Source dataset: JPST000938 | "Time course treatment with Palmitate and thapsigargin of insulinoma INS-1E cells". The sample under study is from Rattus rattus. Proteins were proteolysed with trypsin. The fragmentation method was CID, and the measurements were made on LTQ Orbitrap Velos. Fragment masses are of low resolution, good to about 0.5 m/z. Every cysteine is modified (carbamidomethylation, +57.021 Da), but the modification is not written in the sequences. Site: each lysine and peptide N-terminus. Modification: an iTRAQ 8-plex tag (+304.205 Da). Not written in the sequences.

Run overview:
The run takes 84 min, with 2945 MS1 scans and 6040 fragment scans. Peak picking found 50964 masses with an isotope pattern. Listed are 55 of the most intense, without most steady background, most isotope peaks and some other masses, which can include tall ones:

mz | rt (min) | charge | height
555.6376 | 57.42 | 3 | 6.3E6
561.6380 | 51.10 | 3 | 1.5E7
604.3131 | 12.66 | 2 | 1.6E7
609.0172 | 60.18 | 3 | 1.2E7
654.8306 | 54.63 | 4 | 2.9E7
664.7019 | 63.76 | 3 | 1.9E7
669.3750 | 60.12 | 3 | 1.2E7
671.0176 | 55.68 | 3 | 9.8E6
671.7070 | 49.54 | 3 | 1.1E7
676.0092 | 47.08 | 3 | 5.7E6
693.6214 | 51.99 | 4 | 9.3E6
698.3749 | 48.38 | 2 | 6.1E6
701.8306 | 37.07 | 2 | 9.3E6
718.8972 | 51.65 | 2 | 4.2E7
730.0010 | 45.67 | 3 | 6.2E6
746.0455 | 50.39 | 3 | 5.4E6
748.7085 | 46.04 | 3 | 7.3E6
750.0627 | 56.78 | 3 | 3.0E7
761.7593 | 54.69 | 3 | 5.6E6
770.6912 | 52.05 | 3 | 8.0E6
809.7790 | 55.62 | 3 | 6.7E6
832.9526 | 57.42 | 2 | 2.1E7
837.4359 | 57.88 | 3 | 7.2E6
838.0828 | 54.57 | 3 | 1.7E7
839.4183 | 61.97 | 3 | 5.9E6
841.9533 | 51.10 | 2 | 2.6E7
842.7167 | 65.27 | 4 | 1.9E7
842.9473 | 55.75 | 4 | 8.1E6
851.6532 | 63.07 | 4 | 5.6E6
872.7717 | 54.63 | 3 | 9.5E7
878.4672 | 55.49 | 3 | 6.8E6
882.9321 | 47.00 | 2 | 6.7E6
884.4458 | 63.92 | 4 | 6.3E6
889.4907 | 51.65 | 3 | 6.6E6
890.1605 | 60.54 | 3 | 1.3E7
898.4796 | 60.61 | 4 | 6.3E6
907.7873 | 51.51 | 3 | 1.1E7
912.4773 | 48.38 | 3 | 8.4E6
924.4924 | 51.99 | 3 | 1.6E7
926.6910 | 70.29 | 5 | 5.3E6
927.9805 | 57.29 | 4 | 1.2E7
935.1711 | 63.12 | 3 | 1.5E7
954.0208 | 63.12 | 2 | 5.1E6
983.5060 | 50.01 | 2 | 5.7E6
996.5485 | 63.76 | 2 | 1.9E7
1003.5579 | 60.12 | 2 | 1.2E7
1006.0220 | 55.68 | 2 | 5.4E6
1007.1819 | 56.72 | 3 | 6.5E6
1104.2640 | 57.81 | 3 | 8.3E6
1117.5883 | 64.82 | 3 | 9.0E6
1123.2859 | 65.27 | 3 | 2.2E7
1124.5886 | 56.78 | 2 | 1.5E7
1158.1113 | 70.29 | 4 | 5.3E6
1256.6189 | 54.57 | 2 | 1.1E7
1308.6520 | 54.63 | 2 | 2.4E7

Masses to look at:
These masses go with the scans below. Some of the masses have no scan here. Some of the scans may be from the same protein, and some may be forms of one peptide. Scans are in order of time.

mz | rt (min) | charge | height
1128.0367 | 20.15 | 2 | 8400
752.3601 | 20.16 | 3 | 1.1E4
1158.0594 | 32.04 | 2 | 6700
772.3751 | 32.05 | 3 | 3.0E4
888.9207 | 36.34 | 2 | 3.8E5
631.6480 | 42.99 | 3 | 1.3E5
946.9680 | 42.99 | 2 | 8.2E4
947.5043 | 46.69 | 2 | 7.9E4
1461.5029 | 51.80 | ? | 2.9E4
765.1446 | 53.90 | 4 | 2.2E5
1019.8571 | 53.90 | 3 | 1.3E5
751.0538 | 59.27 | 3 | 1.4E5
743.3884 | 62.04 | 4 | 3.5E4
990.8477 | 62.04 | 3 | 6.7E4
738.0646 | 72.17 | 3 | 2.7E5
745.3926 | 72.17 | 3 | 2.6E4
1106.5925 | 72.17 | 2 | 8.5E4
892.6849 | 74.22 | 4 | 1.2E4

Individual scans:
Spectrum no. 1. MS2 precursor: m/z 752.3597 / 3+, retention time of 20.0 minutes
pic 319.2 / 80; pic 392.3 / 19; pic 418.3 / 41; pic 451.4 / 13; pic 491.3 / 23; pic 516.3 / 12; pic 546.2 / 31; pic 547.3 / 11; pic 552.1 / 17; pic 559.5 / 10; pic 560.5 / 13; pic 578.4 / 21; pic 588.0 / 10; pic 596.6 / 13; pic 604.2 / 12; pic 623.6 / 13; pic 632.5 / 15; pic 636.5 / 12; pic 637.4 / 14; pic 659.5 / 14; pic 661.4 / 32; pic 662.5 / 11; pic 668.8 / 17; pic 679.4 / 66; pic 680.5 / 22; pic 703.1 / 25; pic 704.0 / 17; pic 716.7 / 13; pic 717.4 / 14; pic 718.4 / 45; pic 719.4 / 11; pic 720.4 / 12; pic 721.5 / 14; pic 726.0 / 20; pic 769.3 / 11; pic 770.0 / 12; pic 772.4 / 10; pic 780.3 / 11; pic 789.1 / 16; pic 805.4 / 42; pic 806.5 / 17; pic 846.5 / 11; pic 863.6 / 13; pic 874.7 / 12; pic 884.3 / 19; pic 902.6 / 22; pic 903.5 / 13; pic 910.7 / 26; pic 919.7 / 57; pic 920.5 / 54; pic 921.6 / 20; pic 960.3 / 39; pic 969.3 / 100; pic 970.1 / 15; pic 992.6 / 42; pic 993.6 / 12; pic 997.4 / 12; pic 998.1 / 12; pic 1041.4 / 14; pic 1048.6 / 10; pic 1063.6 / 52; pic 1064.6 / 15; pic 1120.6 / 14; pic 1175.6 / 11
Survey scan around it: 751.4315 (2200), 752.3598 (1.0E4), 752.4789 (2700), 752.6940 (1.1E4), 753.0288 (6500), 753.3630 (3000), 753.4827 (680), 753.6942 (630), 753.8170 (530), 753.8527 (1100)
Best candidate: SVSTPSEAGSQDSGDGAVGSR [confident]
From: Isoform 2B of Cytoplasmic dynein 1 intermediate chain 2 (Dync1i2, Q62871-2, Rattus norvegicus) (or a close relative)
Fragment matches: 319.2 y3, 418.3 y4, 546.2 y6, 661.4 y7, 718.4 y8, 805.4 y9, 1048.6 y11, 632.5 y14++, 392.3 b1, 491.3 b2, 578.4 b3, 679.4 b4, 863.6 b6, 992.6 b7, 1063.6 b8, 1120.6 b9, 726.0 b12++, 769.3 b13++, 919.7 b17++, 969.3 b18++, 789.1 y17++ or b14-H2O++, 846.5 b15-H2O++ or b6-NH3, 547.3 y6 M+1, 662.5 y7 M+1, 680.5 b4 M+1, 719.4 y8 M+1, 806.5 y9 M+1, 993.6 b7 M+1, 1064.6 b8 M+1

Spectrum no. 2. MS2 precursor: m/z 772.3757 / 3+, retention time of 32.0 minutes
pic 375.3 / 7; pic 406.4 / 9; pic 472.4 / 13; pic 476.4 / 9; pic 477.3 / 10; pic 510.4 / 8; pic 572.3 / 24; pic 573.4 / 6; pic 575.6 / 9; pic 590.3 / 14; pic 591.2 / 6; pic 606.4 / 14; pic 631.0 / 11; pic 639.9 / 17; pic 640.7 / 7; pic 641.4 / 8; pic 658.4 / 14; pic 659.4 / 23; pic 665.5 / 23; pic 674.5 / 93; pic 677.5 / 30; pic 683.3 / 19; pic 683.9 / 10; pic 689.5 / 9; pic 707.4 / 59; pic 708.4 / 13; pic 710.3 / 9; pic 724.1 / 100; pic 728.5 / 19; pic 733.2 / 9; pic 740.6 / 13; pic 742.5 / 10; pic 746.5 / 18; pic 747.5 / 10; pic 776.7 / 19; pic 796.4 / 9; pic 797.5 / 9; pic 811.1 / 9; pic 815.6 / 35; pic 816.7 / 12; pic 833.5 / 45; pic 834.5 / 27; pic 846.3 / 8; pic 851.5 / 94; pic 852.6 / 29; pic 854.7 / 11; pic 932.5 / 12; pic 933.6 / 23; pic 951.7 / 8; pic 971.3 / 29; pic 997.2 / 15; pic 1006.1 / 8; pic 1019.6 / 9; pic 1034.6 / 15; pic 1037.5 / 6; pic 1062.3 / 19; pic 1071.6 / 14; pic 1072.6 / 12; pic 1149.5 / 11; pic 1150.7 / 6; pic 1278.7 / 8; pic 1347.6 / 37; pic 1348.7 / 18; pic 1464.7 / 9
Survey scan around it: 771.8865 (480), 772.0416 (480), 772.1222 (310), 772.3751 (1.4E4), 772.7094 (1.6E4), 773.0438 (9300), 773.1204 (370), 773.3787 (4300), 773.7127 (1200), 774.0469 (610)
Best candidate: TAETPETDESVSSSNTSLR [confident]
From: non-specific serine/threonine protein kinase (Mast4, A0ABK0M1X8, Rattus norvegicus)
Fragment matches: 375.3 y3, 476.4 y4, 590.3 y5, 677.5 y6, 851.5 y8, 1037.5 y10, 641.4 y12++, 406.4 b1, 477.3 b2, 606.4 b3, 707.4 b4, 933.6 b6, 1034.6 b7, 1278.7 b9, 639.9 b9++, 1464.7 b11, 733.2 b11++, 776.7 b12++, 971.3 b16++, 659.4 y6-H2O, 746.5 y7-H2O, 833.5 y8-H2O, 932.5 y9-H2O, 1019.6 y10-H2O, 510.4 y10-H2O++, 689.5 b4-H2O, 631.0 b9-H2O++, 674.5 b10-H2O++, 724.1 b11-H2O++, 811.1 b13-H2O++, 1062.3 b18-H2O++, 591.2 y5 M+1, 708.4 b4 M+1, 852.6 y8 M+1

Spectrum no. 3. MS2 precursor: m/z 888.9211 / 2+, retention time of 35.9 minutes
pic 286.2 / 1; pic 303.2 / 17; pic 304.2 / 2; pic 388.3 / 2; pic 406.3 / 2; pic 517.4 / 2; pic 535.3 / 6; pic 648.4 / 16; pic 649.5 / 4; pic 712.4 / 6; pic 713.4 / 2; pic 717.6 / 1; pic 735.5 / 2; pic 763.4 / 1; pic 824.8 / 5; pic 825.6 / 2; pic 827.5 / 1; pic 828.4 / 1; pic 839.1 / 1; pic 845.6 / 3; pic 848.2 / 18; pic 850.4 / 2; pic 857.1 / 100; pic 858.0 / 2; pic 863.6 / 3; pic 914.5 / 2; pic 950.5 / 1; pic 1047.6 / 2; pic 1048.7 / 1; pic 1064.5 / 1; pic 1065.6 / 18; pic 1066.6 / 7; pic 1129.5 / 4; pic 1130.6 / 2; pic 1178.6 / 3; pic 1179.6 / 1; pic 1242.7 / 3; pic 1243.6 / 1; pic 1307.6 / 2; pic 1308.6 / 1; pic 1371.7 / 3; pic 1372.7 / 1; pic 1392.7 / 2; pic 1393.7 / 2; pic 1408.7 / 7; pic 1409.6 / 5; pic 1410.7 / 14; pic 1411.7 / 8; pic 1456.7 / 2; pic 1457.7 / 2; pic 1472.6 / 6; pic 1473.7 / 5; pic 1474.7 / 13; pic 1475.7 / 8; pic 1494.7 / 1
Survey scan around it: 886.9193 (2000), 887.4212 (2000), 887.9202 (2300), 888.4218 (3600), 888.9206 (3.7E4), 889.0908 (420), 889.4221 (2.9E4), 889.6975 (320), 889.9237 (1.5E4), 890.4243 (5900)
Best candidate: TELSQSDM[Oxidation]FDQR [confident]
From: Eukaryotic peptide chain release factor subunit 1 (Etf1, Q5U2Q7, Rattus norvegicus)
Fragment matches: 303.2 y2, 712.4 y5, 1129.5 y9, 1242.7 y10, 1371.7 y11, 535.3 b2, 648.4 b3, 863.6 b5, 950.5 b6, 1065.6 b7, 1474.7 b10, 517.4 b2-H2O, 845.6 b5-H2O, 1047.6 b7-H2O, 1456.7 b10-H2O, 649.5 b3 M+1, 713.4 y5 M+1, 1048.7 b7-H2O M+1, 1066.6 b7 M+1, 1130.6 y9 M+1, 1243.6 y10 M+1, 1372.7 y11 M+1, 1475.7 b10 M+1

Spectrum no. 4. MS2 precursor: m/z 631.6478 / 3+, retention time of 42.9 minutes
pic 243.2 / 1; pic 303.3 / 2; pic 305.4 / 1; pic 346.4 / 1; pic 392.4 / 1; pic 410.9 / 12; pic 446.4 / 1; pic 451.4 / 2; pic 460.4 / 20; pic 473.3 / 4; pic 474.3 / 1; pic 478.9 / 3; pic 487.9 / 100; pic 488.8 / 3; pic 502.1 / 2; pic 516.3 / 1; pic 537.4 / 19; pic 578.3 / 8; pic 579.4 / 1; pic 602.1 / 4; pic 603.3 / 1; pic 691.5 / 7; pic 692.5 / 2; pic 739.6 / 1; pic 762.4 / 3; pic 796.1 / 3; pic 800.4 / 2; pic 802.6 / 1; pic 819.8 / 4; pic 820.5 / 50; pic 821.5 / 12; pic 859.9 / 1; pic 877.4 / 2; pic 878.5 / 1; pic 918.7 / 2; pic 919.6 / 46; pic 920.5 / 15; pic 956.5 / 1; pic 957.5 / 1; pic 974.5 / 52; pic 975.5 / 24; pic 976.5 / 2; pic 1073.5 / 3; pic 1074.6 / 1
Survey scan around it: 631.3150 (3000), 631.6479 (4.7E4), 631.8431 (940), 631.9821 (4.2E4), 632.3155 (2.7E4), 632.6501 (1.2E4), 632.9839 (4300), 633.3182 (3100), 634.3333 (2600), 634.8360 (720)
Best candidate: SGELEVPDCEGLQR [confident]
From: Protein spinster homolog 1 (Spns1, Q2YDU8, Rattus norvegicus)
Fragment matches: 303.3 y2, 473.3 y4, 762.4 y6, 877.4 y7, 974.5 y8, 487.9 y8++, 1073.5 y9, 537.4 y9++, 602.1 y10++, 578.3 b3, 691.5 b4, 820.5 b5, 410.9 b5++, 919.6 b6, 460.4 b6++, 796.1 b12++, 478.9 y8-H2O++, 474.3 y4 M+1, 579.4 b3 M+1, 692.5 b4 M+1, 821.5 b5 M+1, 878.5 y7 M+1, 920.5 b6 M+1, 975.5 y8 M+1, 1074.6 y9 M+1

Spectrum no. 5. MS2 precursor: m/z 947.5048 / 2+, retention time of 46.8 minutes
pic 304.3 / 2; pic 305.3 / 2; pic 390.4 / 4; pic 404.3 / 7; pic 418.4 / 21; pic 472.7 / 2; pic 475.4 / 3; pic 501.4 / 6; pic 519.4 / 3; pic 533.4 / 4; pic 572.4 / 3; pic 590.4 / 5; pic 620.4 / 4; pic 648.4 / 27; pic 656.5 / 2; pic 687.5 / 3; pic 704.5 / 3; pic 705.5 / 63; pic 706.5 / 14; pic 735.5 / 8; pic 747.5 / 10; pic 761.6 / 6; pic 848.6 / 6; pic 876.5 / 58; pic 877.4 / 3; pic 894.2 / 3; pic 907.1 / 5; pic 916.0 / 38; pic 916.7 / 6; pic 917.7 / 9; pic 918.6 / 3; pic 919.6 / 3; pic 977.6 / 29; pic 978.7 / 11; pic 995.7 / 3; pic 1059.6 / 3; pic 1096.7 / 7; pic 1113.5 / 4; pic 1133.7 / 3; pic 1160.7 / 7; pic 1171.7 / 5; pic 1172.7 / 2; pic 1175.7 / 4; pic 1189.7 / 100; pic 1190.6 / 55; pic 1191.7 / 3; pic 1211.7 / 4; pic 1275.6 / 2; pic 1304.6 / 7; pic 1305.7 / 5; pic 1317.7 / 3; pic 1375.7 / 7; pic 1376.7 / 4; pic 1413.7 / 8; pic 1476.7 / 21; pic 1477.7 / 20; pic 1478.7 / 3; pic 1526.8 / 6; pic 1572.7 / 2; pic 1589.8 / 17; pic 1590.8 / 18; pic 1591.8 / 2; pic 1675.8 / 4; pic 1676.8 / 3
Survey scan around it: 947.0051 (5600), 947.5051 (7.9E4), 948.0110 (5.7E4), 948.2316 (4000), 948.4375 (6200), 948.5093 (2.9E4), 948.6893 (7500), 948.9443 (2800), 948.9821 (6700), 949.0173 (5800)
Best candidate: LTADPDSEIATTSLR [confident]
From: E3 SUMO-protein ligase PIAS2 (Pias2, Q6AZ28, Rattus norvegicus)
Fragment matches: 648.4 y6, 761.6 y7, 977.6 y9, 1189.7 y11, 1304.6 y12, 1375.7 y13, 1476.7 y14, 418.4 b1, 519.4 b2, 590.4 b3, 705.5 b4, 917.7 b6, 1133.7 b8, 1317.7 b10, 1171.7 y11-H2O, 501.4 b2-H2O, 572.4 b3-H2O, 687.5 b4-H2O, 1589.8 b13-NH3, 390.4 a1, 706.5 b4 M+1, 918.6 b6 M+1, 978.7 y9 M+1, 1190.6 y11 M+1, 1305.7 y12 M+1, 1376.7 y13 M+1, 1477.7 y14 M+1, 1590.8 b13-NH3 M+1

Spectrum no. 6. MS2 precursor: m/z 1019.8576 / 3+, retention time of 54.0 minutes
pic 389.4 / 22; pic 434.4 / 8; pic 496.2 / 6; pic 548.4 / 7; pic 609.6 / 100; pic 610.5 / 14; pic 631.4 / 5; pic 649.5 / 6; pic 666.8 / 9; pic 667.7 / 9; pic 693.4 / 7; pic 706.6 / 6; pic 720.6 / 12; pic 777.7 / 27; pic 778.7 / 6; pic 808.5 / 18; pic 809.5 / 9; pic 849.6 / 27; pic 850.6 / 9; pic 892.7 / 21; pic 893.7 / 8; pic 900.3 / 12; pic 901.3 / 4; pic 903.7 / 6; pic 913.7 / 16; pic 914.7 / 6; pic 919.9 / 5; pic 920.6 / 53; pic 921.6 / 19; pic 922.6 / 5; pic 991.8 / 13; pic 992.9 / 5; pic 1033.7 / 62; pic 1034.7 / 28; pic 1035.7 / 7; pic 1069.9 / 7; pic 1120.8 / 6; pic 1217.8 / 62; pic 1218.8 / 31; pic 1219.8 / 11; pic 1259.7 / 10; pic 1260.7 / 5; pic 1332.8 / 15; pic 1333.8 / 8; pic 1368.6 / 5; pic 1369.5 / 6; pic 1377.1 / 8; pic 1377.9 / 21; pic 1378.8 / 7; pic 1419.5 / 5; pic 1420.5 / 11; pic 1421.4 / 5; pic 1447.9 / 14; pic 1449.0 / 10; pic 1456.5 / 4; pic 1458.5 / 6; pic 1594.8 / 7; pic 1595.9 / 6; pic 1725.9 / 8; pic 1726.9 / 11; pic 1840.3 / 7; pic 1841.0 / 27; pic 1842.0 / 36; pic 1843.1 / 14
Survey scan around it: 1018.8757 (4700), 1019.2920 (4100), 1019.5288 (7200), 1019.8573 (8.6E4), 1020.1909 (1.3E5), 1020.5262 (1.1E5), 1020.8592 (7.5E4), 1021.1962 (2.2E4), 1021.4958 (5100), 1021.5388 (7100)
Best candidate: ENTAEALPEGFFDDPEVDAKVR [confident]
From: Zinc finger protein 830 (Znf830, Q3MHS2, Rattus norvegicus)
Fragment matches: 706.6 y3, 777.7 y4, 389.4 y4++, 892.7 y5, 991.8 y6, 1120.8 y7, 1217.8 y8, 609.6 y8++, 1332.8 y9, 1447.9 y10, 900.3 y13++, 1069.9 y16++, 434.4 b1, 548.4 b2, 649.5 b3, 720.6 b4, 849.6 b5, 920.6 b6, 1033.7 b7, 1259.7 b9, 1725.9 b13, 1841.0 b14, 631.4 b3-H2O, 903.7 b6-NH3, 778.7 y4 M+1, 850.6 b5 M+1, 893.7 y5 M+1, 921.6 b6 M+1, 992.9 y6 M+1, 1034.7 b7 M+1, 1218.8 y8 M+1, 1260.7 b9 M+1, 1333.8 y9 M+1, 1449.0 y10 M+1, 1842.0 b14 M+1

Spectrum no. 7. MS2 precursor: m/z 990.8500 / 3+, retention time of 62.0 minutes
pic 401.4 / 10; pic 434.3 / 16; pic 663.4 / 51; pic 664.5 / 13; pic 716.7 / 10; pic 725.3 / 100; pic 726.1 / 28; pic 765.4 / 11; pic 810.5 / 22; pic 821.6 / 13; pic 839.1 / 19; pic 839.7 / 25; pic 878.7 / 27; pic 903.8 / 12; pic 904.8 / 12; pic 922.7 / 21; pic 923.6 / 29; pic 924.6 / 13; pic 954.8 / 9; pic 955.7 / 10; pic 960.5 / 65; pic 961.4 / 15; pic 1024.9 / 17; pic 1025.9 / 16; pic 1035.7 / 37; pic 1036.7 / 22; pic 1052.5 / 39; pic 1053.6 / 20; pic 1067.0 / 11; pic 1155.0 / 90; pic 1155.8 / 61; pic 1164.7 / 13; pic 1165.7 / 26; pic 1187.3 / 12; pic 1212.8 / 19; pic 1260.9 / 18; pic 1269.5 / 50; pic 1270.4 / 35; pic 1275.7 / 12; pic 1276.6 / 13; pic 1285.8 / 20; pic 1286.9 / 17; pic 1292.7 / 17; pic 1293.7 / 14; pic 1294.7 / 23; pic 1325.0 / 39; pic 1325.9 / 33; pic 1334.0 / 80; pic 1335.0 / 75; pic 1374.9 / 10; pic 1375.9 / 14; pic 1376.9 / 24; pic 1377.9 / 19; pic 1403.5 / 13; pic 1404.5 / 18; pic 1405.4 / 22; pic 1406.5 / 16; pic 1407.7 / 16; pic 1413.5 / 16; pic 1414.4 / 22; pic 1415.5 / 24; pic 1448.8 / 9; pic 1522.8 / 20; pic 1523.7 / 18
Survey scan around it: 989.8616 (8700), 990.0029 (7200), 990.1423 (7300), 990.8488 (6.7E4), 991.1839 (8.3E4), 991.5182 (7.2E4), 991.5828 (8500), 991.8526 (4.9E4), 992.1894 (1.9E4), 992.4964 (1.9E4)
Best candidate: ENDFIEIELDRQELTYQELLR [confident]
From: Ankrd40 protein (Ankrd40, A0A9K3Y7U6, Rattus norvegicus)
Fragment matches: 401.4 y3, 821.6 y6, 922.7 y7, 1035.7 y8, 1164.7 y9, 1292.7 y10, 1448.8 y11, 725.3 y11++, 839.1 y13++, 960.5 y15++, 1155.0 y18++, 1269.5 y20++, 434.3 b1, 663.4 b3, 810.5 b4, 923.6 b5, 1052.5 b6, 1165.7 b7, 1294.7 b8, 1522.8 b10, 1285.8 b18++, 903.8 y14++ or b12++, 1024.9 y16++ or b14++, 664.5 b3 M+1, 924.6 b5 M+1, 1036.7 y8 M+1, 1053.6 b6 M+1, 1293.7 y10 M+1, 1523.7 b10 M+1

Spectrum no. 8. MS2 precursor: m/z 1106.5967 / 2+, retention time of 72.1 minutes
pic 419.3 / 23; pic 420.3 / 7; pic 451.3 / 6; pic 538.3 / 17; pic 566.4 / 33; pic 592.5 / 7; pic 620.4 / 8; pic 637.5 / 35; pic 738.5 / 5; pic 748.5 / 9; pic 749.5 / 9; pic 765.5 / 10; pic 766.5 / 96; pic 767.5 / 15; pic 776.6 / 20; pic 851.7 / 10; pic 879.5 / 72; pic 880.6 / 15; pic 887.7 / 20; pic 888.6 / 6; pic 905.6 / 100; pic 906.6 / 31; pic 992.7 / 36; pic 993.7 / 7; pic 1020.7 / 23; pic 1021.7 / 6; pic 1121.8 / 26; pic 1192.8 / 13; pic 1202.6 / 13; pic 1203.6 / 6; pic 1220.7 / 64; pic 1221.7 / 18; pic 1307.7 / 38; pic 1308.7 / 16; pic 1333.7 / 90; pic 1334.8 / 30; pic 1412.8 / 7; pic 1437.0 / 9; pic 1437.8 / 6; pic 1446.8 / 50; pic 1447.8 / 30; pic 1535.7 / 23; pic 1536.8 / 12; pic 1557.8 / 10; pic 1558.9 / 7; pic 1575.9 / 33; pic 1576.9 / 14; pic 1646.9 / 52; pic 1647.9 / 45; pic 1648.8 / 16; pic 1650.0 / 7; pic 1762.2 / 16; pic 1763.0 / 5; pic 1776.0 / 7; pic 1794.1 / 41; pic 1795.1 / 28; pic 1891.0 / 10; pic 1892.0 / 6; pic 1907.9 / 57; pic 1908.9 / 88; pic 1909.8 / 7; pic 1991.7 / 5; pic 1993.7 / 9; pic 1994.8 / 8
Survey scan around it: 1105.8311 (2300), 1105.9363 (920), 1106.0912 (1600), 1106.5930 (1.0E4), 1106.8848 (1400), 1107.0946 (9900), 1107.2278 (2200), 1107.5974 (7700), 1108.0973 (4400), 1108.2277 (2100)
Best candidate: NFAEIIEADEVLLFER [confident]
From: Ras-related GTP-binding protein B (RragB, Q63487, Rattus norvegicus)
Fragment matches: 451.3 y3, 776.6 y6, 905.6 y7, 1020.7 y8, 1220.7 y10, 1333.7 y11, 1446.8 y12, 1575.9 y13, 1646.9 y14, 1794.1 y15, 419.3 b1, 566.4 b2, 637.5 b3, 766.5 b4, 879.5 b5, 992.7 b6, 1121.8 b7, 1192.8 b8, 1307.7 b9, 1437.0 b10, 1535.7 b11, 1762.2 b13, 1202.6 y10-H2O, 1557.8 y13-H2O, 1776.0 y15-H2O, 620.4 b3-NH3, 748.5 b4-H2O, 749.5 b4-NH3, 1891.0 b14-H2O, 538.3 a2, 738.5 a4, 851.7 a5, 420.3 b1 M+1, 767.5 b4 M+1, 880.6 b5 M+1, 906.6 y7 M+1, 993.7 b6 M+1, 1021.7 y8 M+1, 1221.7 y10 M+1, 1308.7 b9 M+1, 1334.8 y11 M+1, 1437.8 b10 M+1, 1447.8 y12 M+1, 1536.8 b11 M+1, 1576.9 y13 M+1, 1647.9 y14 M+1, 1763.0 b13 M+1, 1795.1 y15 M+1

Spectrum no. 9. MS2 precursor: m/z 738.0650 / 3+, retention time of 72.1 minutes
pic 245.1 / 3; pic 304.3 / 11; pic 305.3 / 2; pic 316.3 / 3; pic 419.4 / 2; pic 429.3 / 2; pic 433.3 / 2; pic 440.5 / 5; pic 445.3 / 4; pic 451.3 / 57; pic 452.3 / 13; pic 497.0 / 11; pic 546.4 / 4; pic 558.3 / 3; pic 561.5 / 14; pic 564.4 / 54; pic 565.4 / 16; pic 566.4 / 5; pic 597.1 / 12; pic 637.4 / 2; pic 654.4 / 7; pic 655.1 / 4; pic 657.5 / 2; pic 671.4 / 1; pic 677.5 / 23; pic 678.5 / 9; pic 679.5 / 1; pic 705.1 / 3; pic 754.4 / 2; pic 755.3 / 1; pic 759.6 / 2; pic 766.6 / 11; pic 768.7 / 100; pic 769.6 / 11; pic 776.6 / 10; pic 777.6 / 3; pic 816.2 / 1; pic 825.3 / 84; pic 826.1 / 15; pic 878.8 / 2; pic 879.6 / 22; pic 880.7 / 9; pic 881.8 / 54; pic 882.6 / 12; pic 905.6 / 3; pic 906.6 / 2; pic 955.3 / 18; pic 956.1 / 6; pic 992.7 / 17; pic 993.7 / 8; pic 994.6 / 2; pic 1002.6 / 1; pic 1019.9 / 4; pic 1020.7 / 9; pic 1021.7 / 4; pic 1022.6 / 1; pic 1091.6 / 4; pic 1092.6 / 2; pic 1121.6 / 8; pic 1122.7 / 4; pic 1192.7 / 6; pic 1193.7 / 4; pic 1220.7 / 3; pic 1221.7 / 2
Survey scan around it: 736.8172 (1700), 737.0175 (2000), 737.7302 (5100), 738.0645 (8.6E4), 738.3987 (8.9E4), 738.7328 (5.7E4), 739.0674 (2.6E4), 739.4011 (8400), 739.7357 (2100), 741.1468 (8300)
The same neutral mass as scan 8, in a different charge state and at about the same time. Recurring here: that scan's b6, b7, b8, y3, y6, y7, y8 and y10.
Best candidate: NFAEIIEADEVLLFER [confident]
From: Ras-related GTP-binding protein B (RragB, Q63487, Rattus norvegicus)
Fragment matches: 304.3 y2, 451.3 y3, 564.4 y4, 677.5 y5, 776.6 y6, 905.6 y7, 1020.7 y8, 1091.6 y9, 1220.7 y10, 419.4 b1, 637.4 b3, 766.6 b4, 879.6 b5, 992.7 b6, 497.0 b6++, 1121.6 b7, 561.5 b7++, 1192.7 b8, 597.1 b8++, 654.4 b9++, 768.7 b11++, 825.3 b12++, 881.8 b13++, 955.3 b14++, 1019.9 b15++, 433.3 y3-H2O, 452.3 y3 M+1, 565.4 y4 M+1, 678.5 y5 M+1, 777.6 y6 M+1, 880.7 b5 M+1, 906.6 y7 M+1, 993.7 b6 M+1, 1021.7 y8 M+1, 1092.6 y9 M+1, 1122.7 b7 M+1, 1193.7 b8 M+1, 1221.7 y10 M+1

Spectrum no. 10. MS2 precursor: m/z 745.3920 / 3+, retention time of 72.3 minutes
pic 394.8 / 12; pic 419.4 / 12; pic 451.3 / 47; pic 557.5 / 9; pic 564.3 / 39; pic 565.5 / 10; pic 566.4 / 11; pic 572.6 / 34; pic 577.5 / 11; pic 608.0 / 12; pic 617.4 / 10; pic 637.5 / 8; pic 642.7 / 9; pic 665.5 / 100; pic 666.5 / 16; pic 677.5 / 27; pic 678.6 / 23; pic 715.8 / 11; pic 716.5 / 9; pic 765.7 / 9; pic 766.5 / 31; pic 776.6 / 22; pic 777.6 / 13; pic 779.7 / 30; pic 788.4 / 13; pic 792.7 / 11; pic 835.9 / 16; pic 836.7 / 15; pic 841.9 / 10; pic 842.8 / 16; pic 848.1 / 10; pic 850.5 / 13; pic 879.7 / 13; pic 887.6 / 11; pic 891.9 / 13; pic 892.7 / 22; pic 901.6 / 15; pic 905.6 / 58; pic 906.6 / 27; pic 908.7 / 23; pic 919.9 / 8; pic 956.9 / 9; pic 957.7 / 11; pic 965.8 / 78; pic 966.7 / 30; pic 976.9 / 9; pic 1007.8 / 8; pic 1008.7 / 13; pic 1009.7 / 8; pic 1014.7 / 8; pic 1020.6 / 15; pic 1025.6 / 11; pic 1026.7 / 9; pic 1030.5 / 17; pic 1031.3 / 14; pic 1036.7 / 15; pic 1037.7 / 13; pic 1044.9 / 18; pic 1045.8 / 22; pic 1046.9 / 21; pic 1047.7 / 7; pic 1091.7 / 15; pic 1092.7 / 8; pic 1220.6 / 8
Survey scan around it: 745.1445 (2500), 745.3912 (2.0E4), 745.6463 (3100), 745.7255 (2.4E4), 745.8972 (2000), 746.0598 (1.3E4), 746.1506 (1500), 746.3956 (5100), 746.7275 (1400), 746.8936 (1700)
Relative to scan 8, the neutral mass is about 21.98 Da heavier. Recurring here: scan 8's b1, b2, b3, y3, y6, y7, y8 and y10. Moved by the same mass: scan 8's b4 to 788.4, b5 to 901.6, b6 to 1014.7.
Best candidate: NFAEIIEADEVLLFER and a sodium ion in place of a proton (+21.982 Da), position not fixed by the fragments [probable]
From: Ras-related GTP-binding protein B (RragB, Q63487, Rattus norvegicus)
Fragment matches: 451.3 y3, 564.3 y4, 677.5 y5, 776.6 y6, 905.6 y7, 1020.6 y8, 1091.7 y9, 1220.6 y10, 908.7 y15++, 419.4 b1, 566.4 b2, 637.5 b3, 788.4 b4, 901.6 b5, 1014.7 b6, 572.6 b7++, 608.0 b8++, 665.5 b9++, 779.7 b11++, 892.7 b13++, 965.8 b14++, 1030.5 b15++, 565.5 y4 M+1, 777.6 y6 M+1, 906.6 y7 M+1, 1092.7 y9 M+1

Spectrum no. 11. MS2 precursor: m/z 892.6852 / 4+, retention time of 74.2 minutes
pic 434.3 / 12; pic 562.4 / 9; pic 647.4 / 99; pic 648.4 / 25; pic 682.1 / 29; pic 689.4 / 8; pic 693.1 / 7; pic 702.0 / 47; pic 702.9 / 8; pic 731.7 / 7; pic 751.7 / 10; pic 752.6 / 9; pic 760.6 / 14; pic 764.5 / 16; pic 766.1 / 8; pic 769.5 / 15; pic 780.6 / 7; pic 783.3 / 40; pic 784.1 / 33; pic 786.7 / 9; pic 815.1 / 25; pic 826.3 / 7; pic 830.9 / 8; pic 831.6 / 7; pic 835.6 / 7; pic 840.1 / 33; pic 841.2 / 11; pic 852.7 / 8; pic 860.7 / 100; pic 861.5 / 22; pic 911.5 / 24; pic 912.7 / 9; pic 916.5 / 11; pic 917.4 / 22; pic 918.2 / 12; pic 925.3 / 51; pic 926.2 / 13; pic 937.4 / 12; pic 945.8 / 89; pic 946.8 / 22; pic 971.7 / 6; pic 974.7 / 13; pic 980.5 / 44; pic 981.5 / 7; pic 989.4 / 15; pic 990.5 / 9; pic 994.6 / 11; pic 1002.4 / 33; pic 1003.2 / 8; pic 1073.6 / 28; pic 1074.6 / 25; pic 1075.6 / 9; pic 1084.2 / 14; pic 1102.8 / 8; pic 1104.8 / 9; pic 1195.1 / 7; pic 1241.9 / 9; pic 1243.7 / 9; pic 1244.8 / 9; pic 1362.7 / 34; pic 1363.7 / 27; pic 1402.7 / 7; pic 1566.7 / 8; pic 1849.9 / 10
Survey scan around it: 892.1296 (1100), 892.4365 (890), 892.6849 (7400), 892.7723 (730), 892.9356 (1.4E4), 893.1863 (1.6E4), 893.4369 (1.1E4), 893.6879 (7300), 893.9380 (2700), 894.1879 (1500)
Best candidate: ELGVGQVDW[Dioxidation]GDNLGLRNLEVSCDLESGGSR [unlikely]
From: Tankyrase 1 binding protein 1 (Tnks1bp1, D3ZF26, Rattus norvegicus), if the peptide is right
Fragment matches: 980.5 y9, 840.1 y15++, 925.3 y17++, 434.3 b1, 760.6 b5, 1102.8 b8, 689.4 b10++, 945.8 b15++, 830.9 y15-H2O++

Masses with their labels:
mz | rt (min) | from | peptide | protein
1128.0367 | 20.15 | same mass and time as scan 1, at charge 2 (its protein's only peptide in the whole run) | SVSTPSEAGSQDSGDGAVGSR | Dync1i2 (or a close relative) (rests on one peptide)
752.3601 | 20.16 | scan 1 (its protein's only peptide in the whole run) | SVSTPSEAGSQDSGDGAVGSR | Dync1i2 (or a close relative) (rests on one peptide)
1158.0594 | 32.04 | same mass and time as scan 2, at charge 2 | TAETPETDESVSSSNTSLR | Mast4
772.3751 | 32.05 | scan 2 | TAETPETDESVSSSNTSLR | Mast4
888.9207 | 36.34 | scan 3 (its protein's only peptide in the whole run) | TELSQSDM[Oxidation]FDQR | Etf1 (rests on one peptide)
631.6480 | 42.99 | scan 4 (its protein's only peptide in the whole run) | SGELEVPDCEGLQR | Spns1 (rests on one peptide)
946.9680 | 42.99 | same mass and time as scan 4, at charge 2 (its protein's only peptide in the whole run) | SGELEVPDCEGLQR | Spns1 (rests on one peptide)
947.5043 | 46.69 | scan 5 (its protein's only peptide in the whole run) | LTADPDSEIATTSLR | Pias2 (rests on one peptide)
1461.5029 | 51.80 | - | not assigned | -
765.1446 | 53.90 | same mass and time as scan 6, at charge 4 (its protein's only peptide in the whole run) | ENTAEALPEGFFDDPEVDAKVR | Znf830 (rests on one peptide)
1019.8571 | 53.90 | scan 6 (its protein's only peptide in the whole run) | ENTAEALPEGFFDDPEVDAKVR | Znf830 (rests on one peptide)
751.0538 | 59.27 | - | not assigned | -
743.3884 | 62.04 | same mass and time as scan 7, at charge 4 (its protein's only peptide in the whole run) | ENDFIEIELDRQELTYQELLR | Ankrd40 (rests on one peptide)
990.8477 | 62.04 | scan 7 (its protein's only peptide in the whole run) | ENDFIEIELDRQELTYQELLR | Ankrd40 (rests on one peptide)
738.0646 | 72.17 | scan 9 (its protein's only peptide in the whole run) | NFAEIIEADEVLLFER | RragB (rests on one peptide)
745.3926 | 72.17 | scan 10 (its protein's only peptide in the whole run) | NFAEIIEADEVLLFER plus a sodium ion in place of a proton (+21.982 Da), site not determined | RragB (rests on one peptide)
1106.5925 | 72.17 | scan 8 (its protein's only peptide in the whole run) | NFAEIIEADEVLLFER | RragB (rests on one peptide)
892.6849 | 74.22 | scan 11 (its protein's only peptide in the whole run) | ELGVGQVDW[Dioxidation]GDNLGLRNLEVSCDLESGGSR (only a guess) | Tnks1bp1, if the peptide is right (rests on one peptide)